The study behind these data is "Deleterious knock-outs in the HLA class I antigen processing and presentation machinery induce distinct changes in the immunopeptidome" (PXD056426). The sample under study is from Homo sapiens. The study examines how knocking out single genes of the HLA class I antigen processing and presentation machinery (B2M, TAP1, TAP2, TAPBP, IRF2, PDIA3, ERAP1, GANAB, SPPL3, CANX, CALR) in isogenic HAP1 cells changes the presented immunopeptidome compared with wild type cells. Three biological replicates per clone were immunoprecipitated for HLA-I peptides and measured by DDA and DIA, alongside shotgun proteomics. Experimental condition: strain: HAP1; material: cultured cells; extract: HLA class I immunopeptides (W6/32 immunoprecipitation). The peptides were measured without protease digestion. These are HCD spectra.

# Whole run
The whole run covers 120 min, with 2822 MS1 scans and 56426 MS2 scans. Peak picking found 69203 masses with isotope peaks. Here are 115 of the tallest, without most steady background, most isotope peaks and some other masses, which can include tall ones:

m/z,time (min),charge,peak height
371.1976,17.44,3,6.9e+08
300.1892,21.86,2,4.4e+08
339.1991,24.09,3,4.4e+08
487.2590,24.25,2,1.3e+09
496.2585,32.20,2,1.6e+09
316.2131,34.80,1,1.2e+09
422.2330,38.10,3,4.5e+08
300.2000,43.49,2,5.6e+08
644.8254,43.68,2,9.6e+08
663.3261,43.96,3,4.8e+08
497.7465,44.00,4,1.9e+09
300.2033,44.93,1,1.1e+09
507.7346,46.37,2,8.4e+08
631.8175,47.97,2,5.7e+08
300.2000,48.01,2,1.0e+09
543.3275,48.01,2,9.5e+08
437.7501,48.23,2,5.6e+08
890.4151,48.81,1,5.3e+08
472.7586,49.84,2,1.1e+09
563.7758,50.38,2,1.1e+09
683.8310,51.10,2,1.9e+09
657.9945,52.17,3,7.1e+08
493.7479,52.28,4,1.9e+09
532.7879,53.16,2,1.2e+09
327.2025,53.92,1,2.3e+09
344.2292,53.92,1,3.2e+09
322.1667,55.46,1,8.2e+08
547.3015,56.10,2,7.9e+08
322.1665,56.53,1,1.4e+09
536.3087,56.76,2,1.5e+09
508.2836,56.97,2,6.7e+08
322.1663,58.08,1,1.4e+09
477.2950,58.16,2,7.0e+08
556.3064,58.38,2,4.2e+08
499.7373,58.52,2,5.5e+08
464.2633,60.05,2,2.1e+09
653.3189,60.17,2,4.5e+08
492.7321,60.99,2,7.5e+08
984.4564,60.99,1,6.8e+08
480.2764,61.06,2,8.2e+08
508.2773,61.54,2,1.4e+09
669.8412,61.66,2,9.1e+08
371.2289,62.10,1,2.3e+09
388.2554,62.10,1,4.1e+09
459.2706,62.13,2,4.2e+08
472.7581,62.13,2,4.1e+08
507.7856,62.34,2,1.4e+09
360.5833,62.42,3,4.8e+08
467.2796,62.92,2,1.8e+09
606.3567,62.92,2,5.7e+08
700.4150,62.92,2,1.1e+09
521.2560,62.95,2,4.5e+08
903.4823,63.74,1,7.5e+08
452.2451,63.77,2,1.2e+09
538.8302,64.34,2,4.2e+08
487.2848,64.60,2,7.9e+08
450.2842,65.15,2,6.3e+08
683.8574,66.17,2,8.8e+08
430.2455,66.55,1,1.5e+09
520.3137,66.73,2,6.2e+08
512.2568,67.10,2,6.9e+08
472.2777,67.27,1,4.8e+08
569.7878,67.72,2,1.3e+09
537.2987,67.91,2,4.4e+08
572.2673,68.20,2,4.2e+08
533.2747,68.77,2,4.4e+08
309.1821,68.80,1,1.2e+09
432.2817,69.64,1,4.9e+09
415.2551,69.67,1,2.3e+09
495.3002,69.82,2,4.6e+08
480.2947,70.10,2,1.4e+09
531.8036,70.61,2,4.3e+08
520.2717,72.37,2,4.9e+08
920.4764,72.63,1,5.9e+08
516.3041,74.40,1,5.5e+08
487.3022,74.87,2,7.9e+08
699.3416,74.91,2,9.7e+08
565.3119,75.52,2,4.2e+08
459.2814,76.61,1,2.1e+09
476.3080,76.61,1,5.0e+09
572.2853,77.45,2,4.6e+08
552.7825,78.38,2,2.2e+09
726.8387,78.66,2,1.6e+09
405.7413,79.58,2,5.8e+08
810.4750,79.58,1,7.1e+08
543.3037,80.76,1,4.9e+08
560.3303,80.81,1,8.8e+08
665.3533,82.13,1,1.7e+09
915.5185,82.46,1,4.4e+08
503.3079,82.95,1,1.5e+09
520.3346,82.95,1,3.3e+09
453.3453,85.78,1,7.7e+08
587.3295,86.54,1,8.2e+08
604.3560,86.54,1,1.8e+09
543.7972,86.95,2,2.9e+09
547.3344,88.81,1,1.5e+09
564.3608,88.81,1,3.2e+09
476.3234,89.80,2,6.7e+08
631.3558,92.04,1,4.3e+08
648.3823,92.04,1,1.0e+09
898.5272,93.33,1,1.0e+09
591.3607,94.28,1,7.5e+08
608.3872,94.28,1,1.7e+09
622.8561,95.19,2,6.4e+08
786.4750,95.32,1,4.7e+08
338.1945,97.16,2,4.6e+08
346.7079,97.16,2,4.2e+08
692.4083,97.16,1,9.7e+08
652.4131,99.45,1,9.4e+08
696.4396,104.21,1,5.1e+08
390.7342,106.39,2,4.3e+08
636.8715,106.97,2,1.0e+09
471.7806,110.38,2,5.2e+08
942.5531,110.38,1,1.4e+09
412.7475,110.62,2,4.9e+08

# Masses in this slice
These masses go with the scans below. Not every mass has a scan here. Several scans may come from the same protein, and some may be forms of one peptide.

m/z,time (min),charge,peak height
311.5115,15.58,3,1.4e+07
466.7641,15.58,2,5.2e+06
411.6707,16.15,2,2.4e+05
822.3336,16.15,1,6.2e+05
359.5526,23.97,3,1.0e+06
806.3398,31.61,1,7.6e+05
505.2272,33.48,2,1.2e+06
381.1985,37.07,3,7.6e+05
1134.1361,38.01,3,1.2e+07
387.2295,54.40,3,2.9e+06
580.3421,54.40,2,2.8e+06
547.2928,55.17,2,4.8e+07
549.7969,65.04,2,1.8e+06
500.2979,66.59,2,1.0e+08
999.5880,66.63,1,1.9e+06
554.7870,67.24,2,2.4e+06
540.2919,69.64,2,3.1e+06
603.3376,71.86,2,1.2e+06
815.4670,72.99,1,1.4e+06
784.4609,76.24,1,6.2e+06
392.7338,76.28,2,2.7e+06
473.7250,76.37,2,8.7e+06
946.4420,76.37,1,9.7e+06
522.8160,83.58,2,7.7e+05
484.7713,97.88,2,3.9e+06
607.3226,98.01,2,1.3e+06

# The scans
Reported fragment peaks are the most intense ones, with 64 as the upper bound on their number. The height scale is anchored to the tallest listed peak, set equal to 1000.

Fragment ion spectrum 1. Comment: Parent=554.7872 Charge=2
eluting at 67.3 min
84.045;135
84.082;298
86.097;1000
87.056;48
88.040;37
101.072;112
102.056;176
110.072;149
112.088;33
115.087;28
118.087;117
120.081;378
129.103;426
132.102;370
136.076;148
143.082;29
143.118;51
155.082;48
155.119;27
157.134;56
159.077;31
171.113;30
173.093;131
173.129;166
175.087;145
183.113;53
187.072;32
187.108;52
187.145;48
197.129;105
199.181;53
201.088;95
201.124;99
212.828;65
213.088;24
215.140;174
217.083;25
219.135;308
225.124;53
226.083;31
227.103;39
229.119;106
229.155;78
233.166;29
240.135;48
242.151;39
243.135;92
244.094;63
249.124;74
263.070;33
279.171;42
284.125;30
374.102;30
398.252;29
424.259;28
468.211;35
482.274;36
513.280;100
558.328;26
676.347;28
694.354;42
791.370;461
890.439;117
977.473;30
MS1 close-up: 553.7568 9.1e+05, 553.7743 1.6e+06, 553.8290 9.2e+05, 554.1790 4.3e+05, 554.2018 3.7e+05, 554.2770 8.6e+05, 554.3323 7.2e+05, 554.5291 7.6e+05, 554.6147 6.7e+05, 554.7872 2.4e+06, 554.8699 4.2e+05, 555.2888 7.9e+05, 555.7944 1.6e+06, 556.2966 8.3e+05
Candidates:
#1 RIQDYDVSL 99%
Peak identities: {"imm(Q-NH3)": 84.045, "imm(L/I)": 86.097, "imm(D)": 88.040, "imm(Q)": 101.072, "imm(R-NH3)": 112.088, "y1": 132.102, "imm(Y)": 136.076, "y2-H2O": 201.124, "y2": 219.135, "b3": 398.252, "b4": 513.280, "b5": 676.347, "b6": 791.370, "b7": 890.439, "b8": 977.473}

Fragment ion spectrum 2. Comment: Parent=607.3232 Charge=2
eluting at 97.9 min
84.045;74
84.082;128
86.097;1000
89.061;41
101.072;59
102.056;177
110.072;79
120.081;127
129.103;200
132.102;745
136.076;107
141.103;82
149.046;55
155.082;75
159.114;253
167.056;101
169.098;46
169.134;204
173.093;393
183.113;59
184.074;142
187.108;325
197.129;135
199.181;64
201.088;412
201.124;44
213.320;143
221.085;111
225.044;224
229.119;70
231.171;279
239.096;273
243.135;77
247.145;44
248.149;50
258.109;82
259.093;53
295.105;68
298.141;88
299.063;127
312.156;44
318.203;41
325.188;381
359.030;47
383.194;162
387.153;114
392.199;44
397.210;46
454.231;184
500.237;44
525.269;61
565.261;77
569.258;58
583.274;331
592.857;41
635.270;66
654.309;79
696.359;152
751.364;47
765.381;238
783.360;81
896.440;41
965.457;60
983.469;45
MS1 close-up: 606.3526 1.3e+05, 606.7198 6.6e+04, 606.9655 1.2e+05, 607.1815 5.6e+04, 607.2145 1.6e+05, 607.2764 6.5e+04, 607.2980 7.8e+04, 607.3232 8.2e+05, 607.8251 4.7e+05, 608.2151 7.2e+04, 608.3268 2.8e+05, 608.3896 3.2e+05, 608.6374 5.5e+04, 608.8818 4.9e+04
Candidates:
#1 AEPVQEELSVL 99%
Peak identities: {"imm(E-H2O)": 84.045, "imm(L/I)": 86.097, "imm(Q)": 101.072, "imm(E)": 102.056, "y1": 132.102, "a2": 173.093, "b2": 201.088, "y2": 231.171, "b3": 298.141, "y3": 318.203, "PVQ internal": 325.188, "QEE internal": 387.153, "b4": 397.210, "EPVQ internal": 454.231, "QEEL internal": 500.237, "b5": 525.269, "PVQEE internal": 583.274, "b6": 654.309, "PVQEEL internal": 696.359, "b7": 783.360, "b8": 896.440, "b9-H2O": 965.457, "b9": 983.469}

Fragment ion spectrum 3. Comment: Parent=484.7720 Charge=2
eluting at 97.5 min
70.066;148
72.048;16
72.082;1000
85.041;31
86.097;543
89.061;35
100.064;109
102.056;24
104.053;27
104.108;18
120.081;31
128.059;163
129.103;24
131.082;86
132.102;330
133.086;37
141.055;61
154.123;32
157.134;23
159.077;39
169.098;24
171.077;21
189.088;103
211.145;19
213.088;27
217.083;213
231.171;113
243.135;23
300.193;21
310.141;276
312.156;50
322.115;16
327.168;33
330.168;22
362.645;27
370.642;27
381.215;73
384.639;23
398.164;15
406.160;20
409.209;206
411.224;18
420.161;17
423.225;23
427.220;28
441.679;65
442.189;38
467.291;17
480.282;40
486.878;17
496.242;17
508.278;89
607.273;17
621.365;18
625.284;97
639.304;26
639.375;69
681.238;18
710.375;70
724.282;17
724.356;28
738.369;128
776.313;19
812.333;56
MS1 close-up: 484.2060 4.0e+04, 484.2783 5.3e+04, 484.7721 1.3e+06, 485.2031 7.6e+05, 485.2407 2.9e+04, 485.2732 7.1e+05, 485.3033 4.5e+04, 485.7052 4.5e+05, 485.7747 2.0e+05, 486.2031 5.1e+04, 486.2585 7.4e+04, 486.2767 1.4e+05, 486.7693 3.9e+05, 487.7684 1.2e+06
Candidates:
#1 SEIPPDVVL 98%
Peak identities: {"imm(P)": 70.066, "imm(V)": 72.082, "imm(L/I)": 86.097, "imm(E)": 102.056, "y1": 132.102, "a2": 189.088, "IP internal": 211.145, "PD internal": 213.088, "b2": 217.083, "y2": 231.171, "EI internal": 243.135, "PPD internal": 310.141, "b3-H2O": 312.156, "b3": 330.168, "b4-H2O": 409.209, "PDVV internal": 411.224, "IPPD internal": 423.225, "b4": 427.220, "PPDVV internal": 508.278, "y6-H2O": 621.365, "b6": 639.304, "y6": 639.375, "a7": 710.375, "b7": 738.369}

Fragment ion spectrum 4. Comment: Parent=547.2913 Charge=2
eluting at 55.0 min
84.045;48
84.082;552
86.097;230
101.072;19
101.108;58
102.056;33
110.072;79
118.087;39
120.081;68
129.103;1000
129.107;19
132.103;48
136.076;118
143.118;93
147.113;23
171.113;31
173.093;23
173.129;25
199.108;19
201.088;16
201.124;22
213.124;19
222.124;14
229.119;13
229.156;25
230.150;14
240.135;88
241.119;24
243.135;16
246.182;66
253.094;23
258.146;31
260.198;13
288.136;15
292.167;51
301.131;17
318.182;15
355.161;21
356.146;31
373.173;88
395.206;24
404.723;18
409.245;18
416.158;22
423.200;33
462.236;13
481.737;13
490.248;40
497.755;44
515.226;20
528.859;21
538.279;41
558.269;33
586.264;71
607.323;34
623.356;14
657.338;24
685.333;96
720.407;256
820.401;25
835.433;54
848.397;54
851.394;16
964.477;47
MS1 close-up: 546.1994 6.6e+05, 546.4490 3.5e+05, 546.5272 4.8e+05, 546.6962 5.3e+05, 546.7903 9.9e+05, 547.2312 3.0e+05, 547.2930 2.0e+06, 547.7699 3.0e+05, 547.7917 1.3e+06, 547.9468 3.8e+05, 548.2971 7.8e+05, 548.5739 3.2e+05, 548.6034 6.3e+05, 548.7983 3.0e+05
Candidates:
#1 GLDHYVYKV 99%
Peak identities: {"imm(K-NH3)": 84.082, "imm(L/I)": 86.097, "imm(K)": 101.108, "imm(H)": 110.072, "y1": 118.087, "imm(Y)": 136.076, "a2": 143.118, "b2": 171.113, "y2-NH3": 229.156, "y2": 246.182, "a3": 258.146, "a4": 395.206, "y6^2+": 404.723, "y3": 409.245, "DHY internal": 416.158, "b4": 423.200, "y7^2+": 462.236, "DHYV internal": 515.226, "p-H2O^2+": 538.279, "a5": 558.269, "b5": 586.264, "a6": 657.338, "b6": 685.333, "a7": 820.401, "b7": 848.397}
Probable second peptide in the scan: KEDPTSFRL (2+, m/z 546.79): y1 132.103, b3 373.173, y5 623.356, y6 720.407, y7 835.433, y8 964.477

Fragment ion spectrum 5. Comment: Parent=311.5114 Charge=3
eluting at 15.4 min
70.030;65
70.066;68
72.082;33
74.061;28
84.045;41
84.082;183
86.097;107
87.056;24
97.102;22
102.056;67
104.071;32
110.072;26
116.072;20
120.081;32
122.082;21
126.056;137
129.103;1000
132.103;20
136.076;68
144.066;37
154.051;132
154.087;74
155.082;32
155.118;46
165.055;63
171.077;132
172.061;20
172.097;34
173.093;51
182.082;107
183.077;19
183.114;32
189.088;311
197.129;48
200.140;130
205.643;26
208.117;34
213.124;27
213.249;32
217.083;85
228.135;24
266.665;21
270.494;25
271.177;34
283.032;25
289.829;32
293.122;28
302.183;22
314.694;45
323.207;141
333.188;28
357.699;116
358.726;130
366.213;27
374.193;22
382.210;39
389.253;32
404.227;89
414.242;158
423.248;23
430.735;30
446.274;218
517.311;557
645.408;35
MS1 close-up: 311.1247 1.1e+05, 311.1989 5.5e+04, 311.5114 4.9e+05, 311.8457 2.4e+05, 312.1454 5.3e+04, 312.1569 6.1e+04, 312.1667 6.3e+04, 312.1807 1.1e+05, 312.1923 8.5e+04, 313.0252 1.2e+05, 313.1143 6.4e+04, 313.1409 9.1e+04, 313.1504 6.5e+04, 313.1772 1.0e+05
Candidates:
#1 SEAKAGTRL 99%
Peak identities: {"imm(T)": 74.061, "imm(E-H2O)": 84.045, "imm(K-NH3)": 84.082, "imm(L/I)": 86.097, "imm(E)": 102.056, "y1": 132.103, "a2": 189.088, "b2": 217.083, "y2-NH3": 271.177, "y6-NH3^2+": 314.694, "y6^2+": 323.207, "y7^2+": 358.726, "y3": 389.253, "y8-H2O^2+": 414.242, "y8^2+": 423.248, "y4": 446.274, "y5": 517.311, "y6": 645.408}

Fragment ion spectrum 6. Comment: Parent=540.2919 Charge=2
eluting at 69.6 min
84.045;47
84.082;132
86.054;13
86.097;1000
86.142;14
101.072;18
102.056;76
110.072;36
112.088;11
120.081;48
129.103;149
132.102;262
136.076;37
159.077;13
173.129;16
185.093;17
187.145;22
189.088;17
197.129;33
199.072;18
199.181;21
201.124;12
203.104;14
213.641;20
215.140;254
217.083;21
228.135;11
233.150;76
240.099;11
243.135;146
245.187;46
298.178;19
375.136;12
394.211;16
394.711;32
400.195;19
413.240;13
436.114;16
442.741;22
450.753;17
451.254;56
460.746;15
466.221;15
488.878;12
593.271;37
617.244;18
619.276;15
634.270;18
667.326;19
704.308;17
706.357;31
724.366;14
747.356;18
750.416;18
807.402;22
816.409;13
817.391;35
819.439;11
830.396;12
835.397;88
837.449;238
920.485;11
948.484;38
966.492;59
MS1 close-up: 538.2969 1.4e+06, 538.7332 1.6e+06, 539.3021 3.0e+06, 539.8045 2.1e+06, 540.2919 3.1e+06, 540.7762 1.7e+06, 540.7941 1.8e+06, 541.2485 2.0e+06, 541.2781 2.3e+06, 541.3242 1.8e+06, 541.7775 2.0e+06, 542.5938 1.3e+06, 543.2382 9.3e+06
Candidates:
#1 LESGRYELL 99%
Peak identities: {"imm(E-H2O)": 84.045, "imm(L/I)": 86.097, "imm(E)": 102.056, "imm(R-NH3)": 112.088, "y1": 132.102, "imm(Y)": 136.076, "ES-CO internal": 189.088, "ES-H2O internal": 199.072, "a2": 215.140, "ES internal": 217.083, "b2": 243.135, "y2": 245.187, "b6": 706.357, "y6": 750.416, "a7": 807.402, "b7-H2O": 817.391, "y7-H2O": 819.439, "b7": 835.397, "y7": 837.449, "a8": 920.485, "b8": 948.484, "y8": 966.492}

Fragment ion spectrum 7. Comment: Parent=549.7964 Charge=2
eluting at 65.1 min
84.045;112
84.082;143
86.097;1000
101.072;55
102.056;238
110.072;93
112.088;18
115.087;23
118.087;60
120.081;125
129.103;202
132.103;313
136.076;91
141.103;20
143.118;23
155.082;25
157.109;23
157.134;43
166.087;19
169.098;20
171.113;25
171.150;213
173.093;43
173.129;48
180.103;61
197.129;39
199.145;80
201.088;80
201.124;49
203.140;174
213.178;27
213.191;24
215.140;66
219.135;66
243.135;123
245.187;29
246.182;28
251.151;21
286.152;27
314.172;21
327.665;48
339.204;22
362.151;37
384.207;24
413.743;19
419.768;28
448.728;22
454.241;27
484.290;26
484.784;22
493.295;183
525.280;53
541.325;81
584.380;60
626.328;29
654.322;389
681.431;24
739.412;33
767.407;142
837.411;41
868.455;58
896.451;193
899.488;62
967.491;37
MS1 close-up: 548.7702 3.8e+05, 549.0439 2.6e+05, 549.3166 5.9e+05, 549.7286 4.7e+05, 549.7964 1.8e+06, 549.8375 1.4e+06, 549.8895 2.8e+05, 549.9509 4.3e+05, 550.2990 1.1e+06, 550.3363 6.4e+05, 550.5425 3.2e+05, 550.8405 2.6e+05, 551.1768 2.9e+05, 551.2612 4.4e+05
Candidates:
#1 REPAAEIEAL 99%
Peak identities: {"imm(E-H2O)": 84.045, "imm(L/I)": 86.097, "imm(E)": 102.056, "imm(R-NH3)": 112.088, "y1": 132.103, "PA-CO internal": 141.103, "PA internal": 169.098, "AE-CO internal": 173.093, "AE internal": 201.088, "y2": 203.140, "EI-CO internal": 215.140, "EI internal": 243.135, "b2": 286.152, "y3-H2O": 314.172, "b6^2+": 327.665, "b7^2+": 384.207, "b8^2+": 448.728, "b4": 454.241, "b5": 525.280, "a6": 626.328, "b6": 654.322, "a7": 739.412, "b7": 767.407, "a8": 868.455, "b8": 896.451, "b9": 967.491}

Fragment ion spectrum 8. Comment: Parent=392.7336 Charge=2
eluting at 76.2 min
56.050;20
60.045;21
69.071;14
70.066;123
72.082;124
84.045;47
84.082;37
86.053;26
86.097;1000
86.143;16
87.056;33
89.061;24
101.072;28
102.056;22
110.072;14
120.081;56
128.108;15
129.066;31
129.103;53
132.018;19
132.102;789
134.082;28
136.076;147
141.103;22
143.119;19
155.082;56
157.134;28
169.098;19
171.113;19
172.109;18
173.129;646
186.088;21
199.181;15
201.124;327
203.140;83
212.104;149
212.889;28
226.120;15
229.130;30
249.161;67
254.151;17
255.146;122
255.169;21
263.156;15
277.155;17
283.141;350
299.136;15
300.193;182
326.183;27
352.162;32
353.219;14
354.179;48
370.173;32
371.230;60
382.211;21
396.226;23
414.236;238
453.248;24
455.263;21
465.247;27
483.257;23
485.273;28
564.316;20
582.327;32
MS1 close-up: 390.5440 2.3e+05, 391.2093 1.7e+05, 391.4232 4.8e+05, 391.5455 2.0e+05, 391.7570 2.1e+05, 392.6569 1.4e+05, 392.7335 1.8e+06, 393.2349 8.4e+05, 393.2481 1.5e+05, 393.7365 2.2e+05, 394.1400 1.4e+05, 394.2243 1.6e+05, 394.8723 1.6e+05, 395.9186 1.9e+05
Candidates:
#1 SIVAPGGAL 95%
Peak identities: {"a1": 60.045, "imm(P)": 70.066, "imm(V)": 72.082, "imm(L/I)": 86.097, "GA-CO internal": 101.072, "GA internal": 129.066, "y1": 132.102, "AP-CO internal": 141.103, "VA-CO internal": 143.119, "PG internal": 155.082, "AP internal": 169.098, "VA internal": 171.113, "a2": 173.129, "GGA internal": 186.088, "b2": 201.124, "y2": 203.140, "PGG internal": 212.104, "APG internal": 226.120, "APGG internal": 283.141, "b3": 300.193, "b4-H2O": 353.219, "b4": 371.230, "y5": 414.236, "y6": 485.273, "b7-H2O": 564.316, "b7": 582.327}

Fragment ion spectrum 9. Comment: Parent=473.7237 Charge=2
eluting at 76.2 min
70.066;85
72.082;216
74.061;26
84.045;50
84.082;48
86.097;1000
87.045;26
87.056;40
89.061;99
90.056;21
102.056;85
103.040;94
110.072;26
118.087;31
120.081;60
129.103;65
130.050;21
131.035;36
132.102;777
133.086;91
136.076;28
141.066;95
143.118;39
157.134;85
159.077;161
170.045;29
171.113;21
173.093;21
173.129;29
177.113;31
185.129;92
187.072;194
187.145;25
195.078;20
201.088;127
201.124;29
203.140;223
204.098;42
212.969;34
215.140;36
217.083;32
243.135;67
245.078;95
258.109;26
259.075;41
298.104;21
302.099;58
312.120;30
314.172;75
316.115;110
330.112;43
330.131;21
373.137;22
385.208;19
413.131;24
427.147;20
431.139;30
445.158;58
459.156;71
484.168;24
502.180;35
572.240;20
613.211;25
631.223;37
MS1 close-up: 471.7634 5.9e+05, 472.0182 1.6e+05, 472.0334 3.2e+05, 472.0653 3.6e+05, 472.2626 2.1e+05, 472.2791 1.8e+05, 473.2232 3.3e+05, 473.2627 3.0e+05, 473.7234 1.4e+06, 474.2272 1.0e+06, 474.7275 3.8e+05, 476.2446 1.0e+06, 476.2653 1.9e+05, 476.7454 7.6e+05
Candidates:
#1 GEDEAELAL 99%
Peak identities: {"imm(E-H2O)": 84.045, "imm(L/I)": 86.097, "imm(E)": 102.056, "y1": 132.102, "a2": 159.077, "EA-CO internal": 173.093, "y2-H2O": 185.129, "b2": 187.072, "EA internal": 201.088, "y2": 203.140, "EL-CO internal": 215.140, "ED-CO internal": 217.083, "EL internal": 243.135, "ED internal": 245.078, "DEA-H2O internal": 298.104, "b3": 302.099, "EAE-H2O internal": 312.120, "AEL internal": 314.172, "DEA internal": 316.115, "EAE internal": 330.131, "AELA internal": 385.208, "b4-H2O": 413.131, "b4": 431.139, "EDEA internal": 445.158, "b5-H2O": 484.168, "b5": 502.180, "b6-H2O": 613.211, "b6": 631.223}

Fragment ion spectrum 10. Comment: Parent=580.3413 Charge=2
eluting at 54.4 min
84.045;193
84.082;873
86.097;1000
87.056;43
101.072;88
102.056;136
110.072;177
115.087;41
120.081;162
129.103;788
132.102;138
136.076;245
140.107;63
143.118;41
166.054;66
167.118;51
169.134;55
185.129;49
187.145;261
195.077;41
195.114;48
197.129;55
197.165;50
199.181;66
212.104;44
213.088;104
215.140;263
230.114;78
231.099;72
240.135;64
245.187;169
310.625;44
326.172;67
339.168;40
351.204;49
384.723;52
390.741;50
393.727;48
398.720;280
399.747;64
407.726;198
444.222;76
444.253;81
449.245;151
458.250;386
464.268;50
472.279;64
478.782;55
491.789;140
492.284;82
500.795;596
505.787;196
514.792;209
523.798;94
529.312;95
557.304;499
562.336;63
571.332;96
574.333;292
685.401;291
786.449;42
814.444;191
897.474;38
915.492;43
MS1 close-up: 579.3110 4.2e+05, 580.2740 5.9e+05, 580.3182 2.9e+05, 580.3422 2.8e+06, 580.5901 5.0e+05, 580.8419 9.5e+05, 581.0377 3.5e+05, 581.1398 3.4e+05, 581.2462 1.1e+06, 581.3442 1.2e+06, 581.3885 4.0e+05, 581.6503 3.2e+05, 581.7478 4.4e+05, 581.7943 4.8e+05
Candidates:
#1 RESALKETLL 99%
Peak identities: {"imm(E-H2O)": 84.045, "imm(K-NH3)": 84.082, "imm(L/I)": 86.097, "imm(E)": 102.056, "y1": 132.102, "y2": 245.187, "b7-H2O^2+": 398.720, "b7^2+": 407.726, "b4": 444.222, "b8-H2O^2+": 449.245, "b8^2+": 458.250, "LKET internal": 472.279, "b9-H2O^2+": 505.787, "b9^2+": 514.792, "a5": 529.312, "b5": 557.304, "p-H2O^2+": 571.332, "b6": 685.401, "a7": 786.449, "b7": 814.444, "b8-H2O": 897.474, "b8": 915.492}

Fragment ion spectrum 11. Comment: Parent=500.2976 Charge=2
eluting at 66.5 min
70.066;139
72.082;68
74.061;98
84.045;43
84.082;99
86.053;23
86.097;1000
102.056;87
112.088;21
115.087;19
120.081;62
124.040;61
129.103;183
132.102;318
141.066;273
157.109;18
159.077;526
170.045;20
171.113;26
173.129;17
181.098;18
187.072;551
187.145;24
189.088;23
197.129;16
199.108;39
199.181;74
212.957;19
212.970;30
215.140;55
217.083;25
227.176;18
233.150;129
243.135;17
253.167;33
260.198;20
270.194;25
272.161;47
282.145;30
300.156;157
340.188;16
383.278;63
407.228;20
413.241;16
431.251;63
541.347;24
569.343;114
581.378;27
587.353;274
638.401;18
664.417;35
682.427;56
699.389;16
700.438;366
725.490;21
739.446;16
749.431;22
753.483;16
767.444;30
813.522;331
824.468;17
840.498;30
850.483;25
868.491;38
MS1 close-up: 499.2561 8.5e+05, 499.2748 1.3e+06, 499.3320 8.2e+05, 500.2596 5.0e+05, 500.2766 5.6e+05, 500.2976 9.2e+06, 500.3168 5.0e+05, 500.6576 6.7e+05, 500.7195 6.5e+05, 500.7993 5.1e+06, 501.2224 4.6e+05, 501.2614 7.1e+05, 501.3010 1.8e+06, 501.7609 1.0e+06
Candidates:
#1 GELIRPTTL 99%
Peak identities: {"imm(P)": 70.066, "imm(T)": 74.061, "imm(E-H2O)": 84.045, "imm(L/I)": 86.097, "imm(E)": 102.056, "imm(R-NH3)": 112.088, "y1": 132.102, "a2": 159.077, "PT-CO internal": 171.113, "PT-H2O internal": 181.098, "b2": 187.072, "PT internal": 199.108, "LI-CO internal": 199.181, "y2-H2O": 215.140, "LI internal": 227.176, "y2": 233.150, "EL internal": 243.135, "IR internal": 270.194, "a3": 272.161, "b3-H2O": 282.145, "b3": 300.156, "LIR internal": 383.278, "b4": 413.241, "y4": 431.251, "a5": 541.347, "b5": 569.343, "y5": 587.353, "y6-H2O": 682.427, "y6": 700.438, "a7": 739.446, "b7-H2O": 749.431, "b7": 767.444, "y7": 813.522, "a8": 840.498, "b8-H2O": 850.483, "b8": 868.491}

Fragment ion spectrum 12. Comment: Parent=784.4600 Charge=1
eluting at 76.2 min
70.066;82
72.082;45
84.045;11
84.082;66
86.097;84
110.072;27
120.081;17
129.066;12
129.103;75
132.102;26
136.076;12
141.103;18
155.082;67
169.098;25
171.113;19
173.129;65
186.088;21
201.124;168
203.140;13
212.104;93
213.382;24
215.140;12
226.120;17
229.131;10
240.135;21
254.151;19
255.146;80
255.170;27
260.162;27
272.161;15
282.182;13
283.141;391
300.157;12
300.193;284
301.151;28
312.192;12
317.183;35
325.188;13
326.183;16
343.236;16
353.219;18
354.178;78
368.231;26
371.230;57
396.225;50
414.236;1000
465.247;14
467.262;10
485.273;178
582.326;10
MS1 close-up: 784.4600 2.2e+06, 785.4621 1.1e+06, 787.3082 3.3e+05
The same neutral mass as scan 8, at another charge and at about the same time. Shared peaks include that scan's b2, b3, b4, b7, y1, y2, y5 and y6.
Candidates:
#1 SIVAPGGAL 99%
Peak identities: {"imm(P)": 70.066, "imm(V)": 72.082, "imm(L/I)": 86.097, "GA internal": 129.066, "y1": 132.102, "AP-CO internal": 141.103, "PG internal": 155.082, "AP internal": 169.098, "VA internal": 171.113, "a2": 173.129, "GGA internal": 186.088, "b2": 201.124, "y2": 203.140, "PGG internal": 212.104, "APG internal": 226.120, "y3": 260.162, "APGG internal": 283.141, "b3": 300.193, "y4": 317.183, "VAPG internal": 325.188, "a4": 343.236, "b4-H2O": 353.219, "b4": 371.230, "y5": 414.236, "y6": 485.273, "b7": 582.326}

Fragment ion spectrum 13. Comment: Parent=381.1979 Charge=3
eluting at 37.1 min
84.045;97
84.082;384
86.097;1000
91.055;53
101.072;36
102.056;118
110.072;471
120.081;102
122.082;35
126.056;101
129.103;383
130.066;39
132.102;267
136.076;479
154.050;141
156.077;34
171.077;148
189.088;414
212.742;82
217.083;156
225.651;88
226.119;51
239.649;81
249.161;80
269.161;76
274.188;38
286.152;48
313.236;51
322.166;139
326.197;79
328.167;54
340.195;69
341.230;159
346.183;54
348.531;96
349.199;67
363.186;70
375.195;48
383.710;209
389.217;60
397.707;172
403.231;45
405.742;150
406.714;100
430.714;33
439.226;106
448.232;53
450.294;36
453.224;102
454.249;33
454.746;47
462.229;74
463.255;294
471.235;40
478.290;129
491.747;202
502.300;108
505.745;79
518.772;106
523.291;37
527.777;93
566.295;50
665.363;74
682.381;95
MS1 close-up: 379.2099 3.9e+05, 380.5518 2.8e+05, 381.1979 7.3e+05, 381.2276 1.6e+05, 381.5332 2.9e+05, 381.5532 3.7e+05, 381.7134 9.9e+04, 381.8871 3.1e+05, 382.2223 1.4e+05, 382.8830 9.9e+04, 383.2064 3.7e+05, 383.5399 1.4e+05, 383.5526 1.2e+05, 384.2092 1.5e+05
Candidates:
#1 SEDKARWHL 99%
Peak identities: {"imm(E-H2O)": 84.045, "imm(K-NH3)": 84.082, "imm(L/I)": 86.097, "imm(E)": 102.056, "imm(H)": 110.072, "y1": 132.102, "a2": 189.088, "b2": 217.083, "y2": 269.161, "p-H2O^3+": 375.195, "y6^2+": 405.742, "y7-H2O^2+": 454.249, "y7-NH3^2+": 454.746, "y7^2+": 463.255, "b8^2+": 505.745, "y8-H2O^2+": 518.772, "y8^2+": 527.777, "y5": 682.381}
Probable second peptide in the scan: RLAHYIDRV (3+, m/z 381.55): y2 274.188, b3 341.230, y3 389.217, b4 478.290, y4 502.300, y5 665.363

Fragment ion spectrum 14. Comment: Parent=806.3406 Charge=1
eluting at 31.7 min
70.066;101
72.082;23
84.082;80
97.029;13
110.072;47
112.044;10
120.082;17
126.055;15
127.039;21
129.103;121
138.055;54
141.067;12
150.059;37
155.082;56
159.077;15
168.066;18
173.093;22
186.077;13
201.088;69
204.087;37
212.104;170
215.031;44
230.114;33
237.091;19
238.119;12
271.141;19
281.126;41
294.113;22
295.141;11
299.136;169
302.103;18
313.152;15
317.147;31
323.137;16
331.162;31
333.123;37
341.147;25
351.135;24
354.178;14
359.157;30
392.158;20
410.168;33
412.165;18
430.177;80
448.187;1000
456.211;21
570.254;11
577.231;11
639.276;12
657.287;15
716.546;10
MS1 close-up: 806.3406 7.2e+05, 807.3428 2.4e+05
Candidates:
#1 GTAEPGGSM 99%
Peak identities: {"imm(P)": 70.066, "y1": 150.059, "PG internal": 155.082, "b2": 159.077, "TA internal": 173.093, "AE internal": 201.088, "PGG internal": 212.104, "b3": 230.114, "y2": 237.091, "y3": 294.113, "PGGS internal": 299.136, "a4": 331.162, "y4-H2O": 333.123, "b4-H2O": 341.147, "y4": 351.135, "b4": 359.157, "y5-H2O": 430.177, "y5": 448.187, "b5": 456.211, "b7": 570.254, "y6": 577.231, "b8-H2O": 639.276, "b8": 657.287}

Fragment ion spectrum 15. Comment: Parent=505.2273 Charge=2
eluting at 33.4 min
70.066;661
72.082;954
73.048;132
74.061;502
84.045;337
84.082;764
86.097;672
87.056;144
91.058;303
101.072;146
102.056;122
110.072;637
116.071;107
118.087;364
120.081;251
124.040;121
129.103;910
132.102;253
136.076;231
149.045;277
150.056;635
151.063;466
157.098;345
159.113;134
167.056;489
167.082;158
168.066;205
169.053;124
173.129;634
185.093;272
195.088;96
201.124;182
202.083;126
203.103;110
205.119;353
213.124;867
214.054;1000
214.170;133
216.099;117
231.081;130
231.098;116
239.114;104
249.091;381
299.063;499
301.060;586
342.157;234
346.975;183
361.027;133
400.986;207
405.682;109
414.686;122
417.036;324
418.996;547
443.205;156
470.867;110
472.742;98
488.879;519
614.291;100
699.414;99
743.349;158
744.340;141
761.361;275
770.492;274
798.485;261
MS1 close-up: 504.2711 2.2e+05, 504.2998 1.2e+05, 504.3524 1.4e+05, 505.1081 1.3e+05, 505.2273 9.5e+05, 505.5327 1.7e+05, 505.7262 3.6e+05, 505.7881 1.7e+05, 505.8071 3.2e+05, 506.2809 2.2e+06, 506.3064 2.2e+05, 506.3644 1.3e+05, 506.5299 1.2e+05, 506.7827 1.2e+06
Candidates:
#1 TM[Oxidation]FGHTNSV 99%
Peak identities: {"imm(V)": 72.082, "a1": 74.061, "imm(N)": 87.056, "imm(H)": 110.072, "y1": 118.087, "imm(F)": 120.081, "b2-CH4SO": 185.093, "y2": 205.119, "b2-H2O": 231.081, "b2": 249.091, "FGH internal": 342.157, "FGHT internal": 443.205, "y6": 614.291, "y7-H2O": 743.349, "y7-NH3": 744.340, "y7": 761.361}

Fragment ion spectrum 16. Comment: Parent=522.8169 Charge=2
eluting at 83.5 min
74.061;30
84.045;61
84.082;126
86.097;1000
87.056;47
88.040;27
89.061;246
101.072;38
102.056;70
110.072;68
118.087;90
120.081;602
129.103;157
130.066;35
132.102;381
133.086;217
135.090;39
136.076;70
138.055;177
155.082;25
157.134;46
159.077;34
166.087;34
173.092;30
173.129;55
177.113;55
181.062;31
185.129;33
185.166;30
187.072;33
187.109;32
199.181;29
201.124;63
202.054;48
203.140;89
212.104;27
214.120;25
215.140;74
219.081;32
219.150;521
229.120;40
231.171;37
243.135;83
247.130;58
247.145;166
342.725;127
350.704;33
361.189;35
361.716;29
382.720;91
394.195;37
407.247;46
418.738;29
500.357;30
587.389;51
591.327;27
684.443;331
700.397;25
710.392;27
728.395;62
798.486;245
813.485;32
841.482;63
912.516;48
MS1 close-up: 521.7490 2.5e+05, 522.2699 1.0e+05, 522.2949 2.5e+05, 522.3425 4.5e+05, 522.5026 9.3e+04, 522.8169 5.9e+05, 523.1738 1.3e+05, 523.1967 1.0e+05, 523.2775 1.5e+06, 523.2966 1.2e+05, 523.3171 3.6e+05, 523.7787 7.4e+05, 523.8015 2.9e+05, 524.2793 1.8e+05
Candidates:
#1 FVNPSLRVL 99%
Peak identities: {"imm(L/I)": 86.097, "imm(N)": 87.056, "imm(F)": 120.081, "y1": 132.102, "SL-CO internal": 173.129, "SL internal": 201.124, "NP internal": 212.104, "VN internal": 214.120, "a2": 219.150, "y2": 231.171, "b2": 247.145, "y6^2+": 342.725, "b3": 361.189, "y4": 500.357, "y5": 587.389, "y6": 684.443, "y7": 798.486}

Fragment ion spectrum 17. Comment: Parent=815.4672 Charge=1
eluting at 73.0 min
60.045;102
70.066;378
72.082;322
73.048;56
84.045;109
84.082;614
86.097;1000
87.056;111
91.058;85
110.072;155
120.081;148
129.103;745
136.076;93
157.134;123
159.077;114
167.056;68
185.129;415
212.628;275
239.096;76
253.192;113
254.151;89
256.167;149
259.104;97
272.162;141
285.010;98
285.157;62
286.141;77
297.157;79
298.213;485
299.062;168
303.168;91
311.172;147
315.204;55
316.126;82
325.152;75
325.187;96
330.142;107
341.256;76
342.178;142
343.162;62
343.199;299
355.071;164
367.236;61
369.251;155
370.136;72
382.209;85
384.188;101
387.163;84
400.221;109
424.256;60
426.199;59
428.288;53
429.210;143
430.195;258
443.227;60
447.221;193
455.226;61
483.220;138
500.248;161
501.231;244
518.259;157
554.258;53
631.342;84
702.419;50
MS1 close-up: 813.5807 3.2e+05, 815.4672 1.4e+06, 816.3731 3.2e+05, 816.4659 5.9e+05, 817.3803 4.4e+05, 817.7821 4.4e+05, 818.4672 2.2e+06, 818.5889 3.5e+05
Candidates:
#1 LAIASGNGL 99%
Peak identities: {"imm(S)": 60.045, "imm(L/I)": 86.097, "imm(N)": 87.056, "a2": 157.134, "b2": 185.129, "IAS-H2O internal": 254.151, "AIA internal": 256.167, "SGN internal": 259.104, "IAS internal": 272.162, "y3-H2O": 285.157, "b3": 298.213, "y3": 303.168, "SGNG internal": 316.126, "ASGN internal": 330.142, "a4": 341.256, "y4-H2O": 342.178, "y4-NH3": 343.162, "AIAS internal": 343.199, "b4": 369.251, "y5-H2O": 429.210, "y5-NH3": 430.195, "y5": 447.221, "y6-H2O": 500.248, "y6-NH3": 501.231, "y6": 518.259, "y7": 631.342}

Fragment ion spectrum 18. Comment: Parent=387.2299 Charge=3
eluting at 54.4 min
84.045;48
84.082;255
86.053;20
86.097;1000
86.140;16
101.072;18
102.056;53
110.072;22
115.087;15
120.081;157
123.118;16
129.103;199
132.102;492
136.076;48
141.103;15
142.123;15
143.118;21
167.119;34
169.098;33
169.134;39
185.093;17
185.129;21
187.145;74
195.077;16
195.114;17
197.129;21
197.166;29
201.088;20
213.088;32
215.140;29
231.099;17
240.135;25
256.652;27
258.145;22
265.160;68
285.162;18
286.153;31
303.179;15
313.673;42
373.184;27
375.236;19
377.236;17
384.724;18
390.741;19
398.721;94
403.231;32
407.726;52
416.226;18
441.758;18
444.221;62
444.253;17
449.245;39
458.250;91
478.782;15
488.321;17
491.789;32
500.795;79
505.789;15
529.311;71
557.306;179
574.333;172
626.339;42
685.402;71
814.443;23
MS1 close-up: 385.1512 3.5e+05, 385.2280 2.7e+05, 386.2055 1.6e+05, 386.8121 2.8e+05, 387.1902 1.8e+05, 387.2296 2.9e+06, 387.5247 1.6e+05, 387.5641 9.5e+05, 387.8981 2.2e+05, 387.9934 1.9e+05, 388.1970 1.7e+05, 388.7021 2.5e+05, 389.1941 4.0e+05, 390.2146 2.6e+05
The same neutral mass as scan 10, in a different charge state and at about the same time. Shared peaks include that scan's b4, b5, b6, b7, b7^2+, b8^2+ and y1.
Candidates:
#1 RESALKETLL 99%
Peak identities: {"imm(E-H2O)": 84.045, "imm(K-NH3)": 84.082, "imm(L/I)": 86.097, "imm(E)": 102.056, "y1": 132.102, "AL internal": 185.129, "TL-CO internal": 187.145, "TL-H2O internal": 197.129, "ET-H2O internal": 213.088, "TL internal": 215.140, "ET internal": 231.099, "KE-H2O internal": 240.135, "KE internal": 258.145, "b2": 286.153, "b3": 373.184, "b7-H2O^2+": 398.721, "b7^2+": 407.726, "a4": 416.226, "b4": 444.221, "b8-H2O^2+": 449.245, "b8^2+": 458.250, "b9-H2O^2+": 505.789, "a5": 529.311, "b5": 557.306, "b6": 685.402, "b7": 814.443}

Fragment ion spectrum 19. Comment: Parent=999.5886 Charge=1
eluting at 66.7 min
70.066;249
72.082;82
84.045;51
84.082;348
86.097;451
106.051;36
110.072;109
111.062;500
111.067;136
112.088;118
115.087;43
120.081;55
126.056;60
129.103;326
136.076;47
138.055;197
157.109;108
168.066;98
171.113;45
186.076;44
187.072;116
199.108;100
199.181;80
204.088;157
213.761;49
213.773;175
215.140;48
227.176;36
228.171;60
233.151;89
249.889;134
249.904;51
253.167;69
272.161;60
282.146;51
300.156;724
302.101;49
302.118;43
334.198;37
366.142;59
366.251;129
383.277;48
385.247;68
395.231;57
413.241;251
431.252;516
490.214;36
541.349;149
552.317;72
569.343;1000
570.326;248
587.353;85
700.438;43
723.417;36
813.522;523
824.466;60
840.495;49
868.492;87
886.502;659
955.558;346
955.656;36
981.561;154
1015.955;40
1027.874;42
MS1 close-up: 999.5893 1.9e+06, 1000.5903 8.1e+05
The same neutral mass as scan 11, at another charge and at about the same time. Recurring here: that scan's b4, b5, b8, y2, y4, y5, y6 and y7.
Candidates:
#1 GELIRPTTL 99%
Peak identities: {"imm(P)": 70.066, "imm(E-H2O)": 84.045, "imm(L/I)": 86.097, "imm(R-NH3)": 112.088, "PT-CO internal": 171.113, "b2": 187.072, "PT internal": 199.108, "LI-CO internal": 199.181, "y2-H2O": 215.140, "LI internal": 227.176, "y2": 233.151, "a3": 272.161, "b3": 300.156, "y3": 334.198, "LIR internal": 383.277, "a4": 385.247, "b4-H2O": 395.231, "b4": 413.241, "y4": 431.252, "a5": 541.349, "b5-NH3": 552.317, "b5": 569.343, "y5-NH3": 570.326, "y5": 587.353, "y6": 700.438, "y7": 813.522, "a8": 840.495, "b8": 868.492}

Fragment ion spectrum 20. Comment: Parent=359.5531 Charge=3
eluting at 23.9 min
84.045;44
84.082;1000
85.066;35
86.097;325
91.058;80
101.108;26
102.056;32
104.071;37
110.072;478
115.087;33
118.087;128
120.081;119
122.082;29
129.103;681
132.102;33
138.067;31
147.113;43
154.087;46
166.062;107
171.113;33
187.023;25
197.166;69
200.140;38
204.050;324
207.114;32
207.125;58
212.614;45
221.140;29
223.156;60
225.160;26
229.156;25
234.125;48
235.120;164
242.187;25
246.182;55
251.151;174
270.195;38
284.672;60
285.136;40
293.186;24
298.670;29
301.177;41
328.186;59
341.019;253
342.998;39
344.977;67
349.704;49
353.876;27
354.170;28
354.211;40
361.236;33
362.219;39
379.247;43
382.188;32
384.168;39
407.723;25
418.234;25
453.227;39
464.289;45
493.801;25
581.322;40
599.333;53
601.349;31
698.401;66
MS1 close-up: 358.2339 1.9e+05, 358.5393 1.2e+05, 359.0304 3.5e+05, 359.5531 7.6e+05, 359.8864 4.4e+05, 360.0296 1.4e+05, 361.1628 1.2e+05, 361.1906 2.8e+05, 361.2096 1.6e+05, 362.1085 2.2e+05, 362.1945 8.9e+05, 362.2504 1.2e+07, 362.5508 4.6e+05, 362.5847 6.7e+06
Candidates:
#1 KLHPHFAKV 99%
Peak identities: {"imm(K-NH3)": 84.082, "imm(L/I)": 86.097, "a1": 101.108, "imm(H)": 110.072, "y1": 118.087, "imm(F)": 120.081, "b2-NH3": 225.160, "y2-NH3": 229.156, "b2": 242.187, "y2": 246.182, "b5-NH3^2+": 298.670, "y5^2+": 301.177, "y6^2+": 349.704, "p-NH3^3+": 353.876, "b3-H2O": 361.236, "b3-NH3": 362.219, "b3": 379.247, "PHF internal": 382.188, "b7-NH3^2+": 407.723, "y7^2+": 418.234, "PHFA internal": 453.227, "y4": 464.289, "PHFAK internal": 581.322, "y5": 601.349, "y6": 698.401}

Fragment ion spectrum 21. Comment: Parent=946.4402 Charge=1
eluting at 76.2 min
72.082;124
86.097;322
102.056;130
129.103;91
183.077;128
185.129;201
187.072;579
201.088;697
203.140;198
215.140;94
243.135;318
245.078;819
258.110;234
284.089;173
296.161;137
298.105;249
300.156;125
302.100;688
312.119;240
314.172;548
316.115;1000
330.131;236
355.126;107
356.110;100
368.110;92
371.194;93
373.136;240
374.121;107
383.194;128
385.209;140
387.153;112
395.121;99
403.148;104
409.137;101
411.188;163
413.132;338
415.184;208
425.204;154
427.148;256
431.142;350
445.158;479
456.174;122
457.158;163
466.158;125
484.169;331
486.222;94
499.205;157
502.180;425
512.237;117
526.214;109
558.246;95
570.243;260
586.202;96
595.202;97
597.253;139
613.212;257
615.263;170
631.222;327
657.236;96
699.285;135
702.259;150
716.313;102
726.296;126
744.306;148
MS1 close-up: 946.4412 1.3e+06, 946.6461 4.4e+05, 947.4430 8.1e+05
The same neutral mass as scan 9, in a different charge state and at about the same time. The peaks in common include scan 9's b2, b3, b4, b5, b6 and y2.
Candidates:
#1 GEDEAELAL 99%
Peak identities: {"imm(L/I)": 86.097, "imm(E)": 102.056, "y2-H2O": 185.129, "b2": 187.072, "y2": 203.140, "AEL-H2O internal": 296.161, "DEA-H2O internal": 298.105, "b3": 302.100, "EAE-H2O internal": 312.119, "AEL internal": 314.172, "DEA internal": 316.115, "EAE internal": 330.131, "EDE-H2O internal": 356.110, "EDE internal": 374.121, "AELA internal": 385.209, "a4": 403.148, "b4-H2O": 413.132, "b4": 431.142, "EDEA internal": 445.158, "b5-H2O": 484.169, "b5": 502.180, "b6-H2O": 613.212, "b6": 631.222, "a7": 716.313, "b7-H2O": 726.296, "b7": 744.306}

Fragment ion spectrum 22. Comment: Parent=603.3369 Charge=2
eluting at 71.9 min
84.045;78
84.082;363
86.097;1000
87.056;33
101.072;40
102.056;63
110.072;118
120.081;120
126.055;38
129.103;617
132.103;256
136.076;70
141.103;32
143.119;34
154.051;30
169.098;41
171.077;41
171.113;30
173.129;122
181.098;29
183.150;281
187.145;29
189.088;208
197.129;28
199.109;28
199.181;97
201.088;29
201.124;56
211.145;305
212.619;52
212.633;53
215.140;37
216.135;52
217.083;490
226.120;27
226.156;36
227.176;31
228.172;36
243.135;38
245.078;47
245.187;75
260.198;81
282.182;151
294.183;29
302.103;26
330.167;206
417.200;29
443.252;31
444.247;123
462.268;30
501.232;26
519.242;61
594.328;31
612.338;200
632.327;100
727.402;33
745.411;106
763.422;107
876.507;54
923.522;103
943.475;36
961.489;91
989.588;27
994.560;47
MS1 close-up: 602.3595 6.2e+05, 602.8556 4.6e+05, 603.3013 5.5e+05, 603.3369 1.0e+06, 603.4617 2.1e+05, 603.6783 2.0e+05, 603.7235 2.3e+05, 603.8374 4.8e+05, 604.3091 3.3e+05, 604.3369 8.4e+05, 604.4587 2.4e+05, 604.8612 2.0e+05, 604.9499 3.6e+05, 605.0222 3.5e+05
Candidates:
#1 SELISKSSEIL 99%
Peak identities: {"imm(E-H2O)": 84.045, "imm(K-NH3)": 84.082, "imm(L/I)": 86.097, "imm(E)": 102.056, "y1": 132.103, "a2": 189.088, "b2": 217.083, "y2-H2O": 227.176, "y2": 245.187, "b3": 330.167, "SSEI internal": 417.200, "b4": 443.252, "p-H2O^2+": 594.328, "b7-H2O": 727.402, "b7": 745.411, "y7": 763.422, "y8": 876.507, "b9-H2O": 943.475, "b9": 961.489, "y9": 989.588}

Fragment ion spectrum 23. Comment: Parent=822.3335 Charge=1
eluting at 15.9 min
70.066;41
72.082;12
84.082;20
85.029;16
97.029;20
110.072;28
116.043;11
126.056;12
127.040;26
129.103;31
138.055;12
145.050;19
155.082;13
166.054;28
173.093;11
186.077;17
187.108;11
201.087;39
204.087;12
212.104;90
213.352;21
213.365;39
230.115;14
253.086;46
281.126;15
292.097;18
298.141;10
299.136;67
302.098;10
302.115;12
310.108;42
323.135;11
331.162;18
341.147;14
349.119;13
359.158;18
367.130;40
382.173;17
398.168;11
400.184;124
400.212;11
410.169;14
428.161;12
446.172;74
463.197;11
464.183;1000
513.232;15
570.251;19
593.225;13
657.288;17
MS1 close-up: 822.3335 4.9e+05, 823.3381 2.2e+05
Compared with scan 14, the neutral mass is about 15.99 Da heavier. The peaks in common include scan 14's b3, b4, b7 and b8. Moved by the same mass: that scan's y1 to 166.054, y2 to 253.086, y3 to 310.108, y4 to 367.130, y5 to 464.183.
Candidates:
#1 GTAEPGGSM[Oxidation] 99%
Peak identities: {"imm(P)": 70.066, "PG internal": 155.082, "y1": 166.054, "TA internal": 173.093, "AE internal": 201.087, "PGG internal": 212.104, "b3": 230.115, "y2": 253.086, "y3-H2O": 292.097, "AEP internal": 298.141, "PGGS internal": 299.136, "y3": 310.108, "a4": 331.162, "b4-H2O": 341.147, "y4-H2O": 349.119, "b4": 359.158, "y4": 367.130, "y5-CH4SO": 400.184, "y5-H2O": 446.172, "y5": 464.183, "b6": 513.232, "b7": 570.251, "y6": 593.225, "b8": 657.288}

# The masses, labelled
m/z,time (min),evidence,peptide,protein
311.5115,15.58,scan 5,SEAKAGTRL,BAZ1A
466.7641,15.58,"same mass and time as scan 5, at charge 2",SEAKAGTRL,BAZ1A
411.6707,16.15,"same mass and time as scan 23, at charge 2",GTAEPGGSM[Oxidation],SMTN
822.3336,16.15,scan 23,GTAEPGGSM[Oxidation],SMTN
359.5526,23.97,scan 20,KLHPHFAKV,HK2
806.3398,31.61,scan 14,GTAEPGGSM,SMTN
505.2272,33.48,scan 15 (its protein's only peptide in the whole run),TM[Oxidation]FGHTNSV,APAF1 (rests on one peptide)
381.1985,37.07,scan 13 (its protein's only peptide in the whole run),SEDKARWHL,NRBP2 (rests on one peptide)
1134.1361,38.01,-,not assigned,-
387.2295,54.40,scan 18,RESALKETLL,BAZ1A
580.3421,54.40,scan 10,RESALKETLL,BAZ1A
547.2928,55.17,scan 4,GLDHYVYKV,HELZ
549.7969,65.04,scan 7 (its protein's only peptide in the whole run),REPAAEIEAL,SCRN1 (rests on one peptide)
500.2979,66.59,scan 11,GELIRPTTL,PIAS3
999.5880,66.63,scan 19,GELIRPTTL,PIAS3
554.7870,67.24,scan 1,RIQDYDVSL,USP7
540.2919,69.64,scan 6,LESGRYELL,BAZ1A
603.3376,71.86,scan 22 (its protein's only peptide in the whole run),SELISKSSEIL,TRIM37 (rests on one peptide)
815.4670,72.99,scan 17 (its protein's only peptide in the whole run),LAIASGNGL,ALDH18A1 (rests on one peptide)
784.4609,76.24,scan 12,SIVAPGGAL,PIAS3
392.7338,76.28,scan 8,SIVAPGGAL,PIAS3
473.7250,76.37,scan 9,GEDEAELAL,MAP1S
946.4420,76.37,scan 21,GEDEAELAL,MAP1S
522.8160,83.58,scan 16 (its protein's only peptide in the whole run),FVNPSLRVL,PDF (rests on one peptide)
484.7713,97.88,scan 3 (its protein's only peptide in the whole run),SEIPPDVVL,ERMP1 (rests on one peptide)
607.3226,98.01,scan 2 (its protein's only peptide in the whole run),AEPVQEELSVL,RWDD3 (rests on one peptide)

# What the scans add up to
- Scans 5, 6, 10 and 18: 3 peptides of Bromodomain adjacent to zinc finger domain protein 1A (BAZ1A, Q9NRL2). These scans cover residues 914-923, 1010-1018 and 1514-1522 of its 1556 residues.
- Scans 8, 11, 12 and 19: 2 peptides of E3 SUMO-protein ligase PIAS3 (PIAS3, Q9Y6X2). These scans cover residues 139-147 and 595-603 of its 628 residues.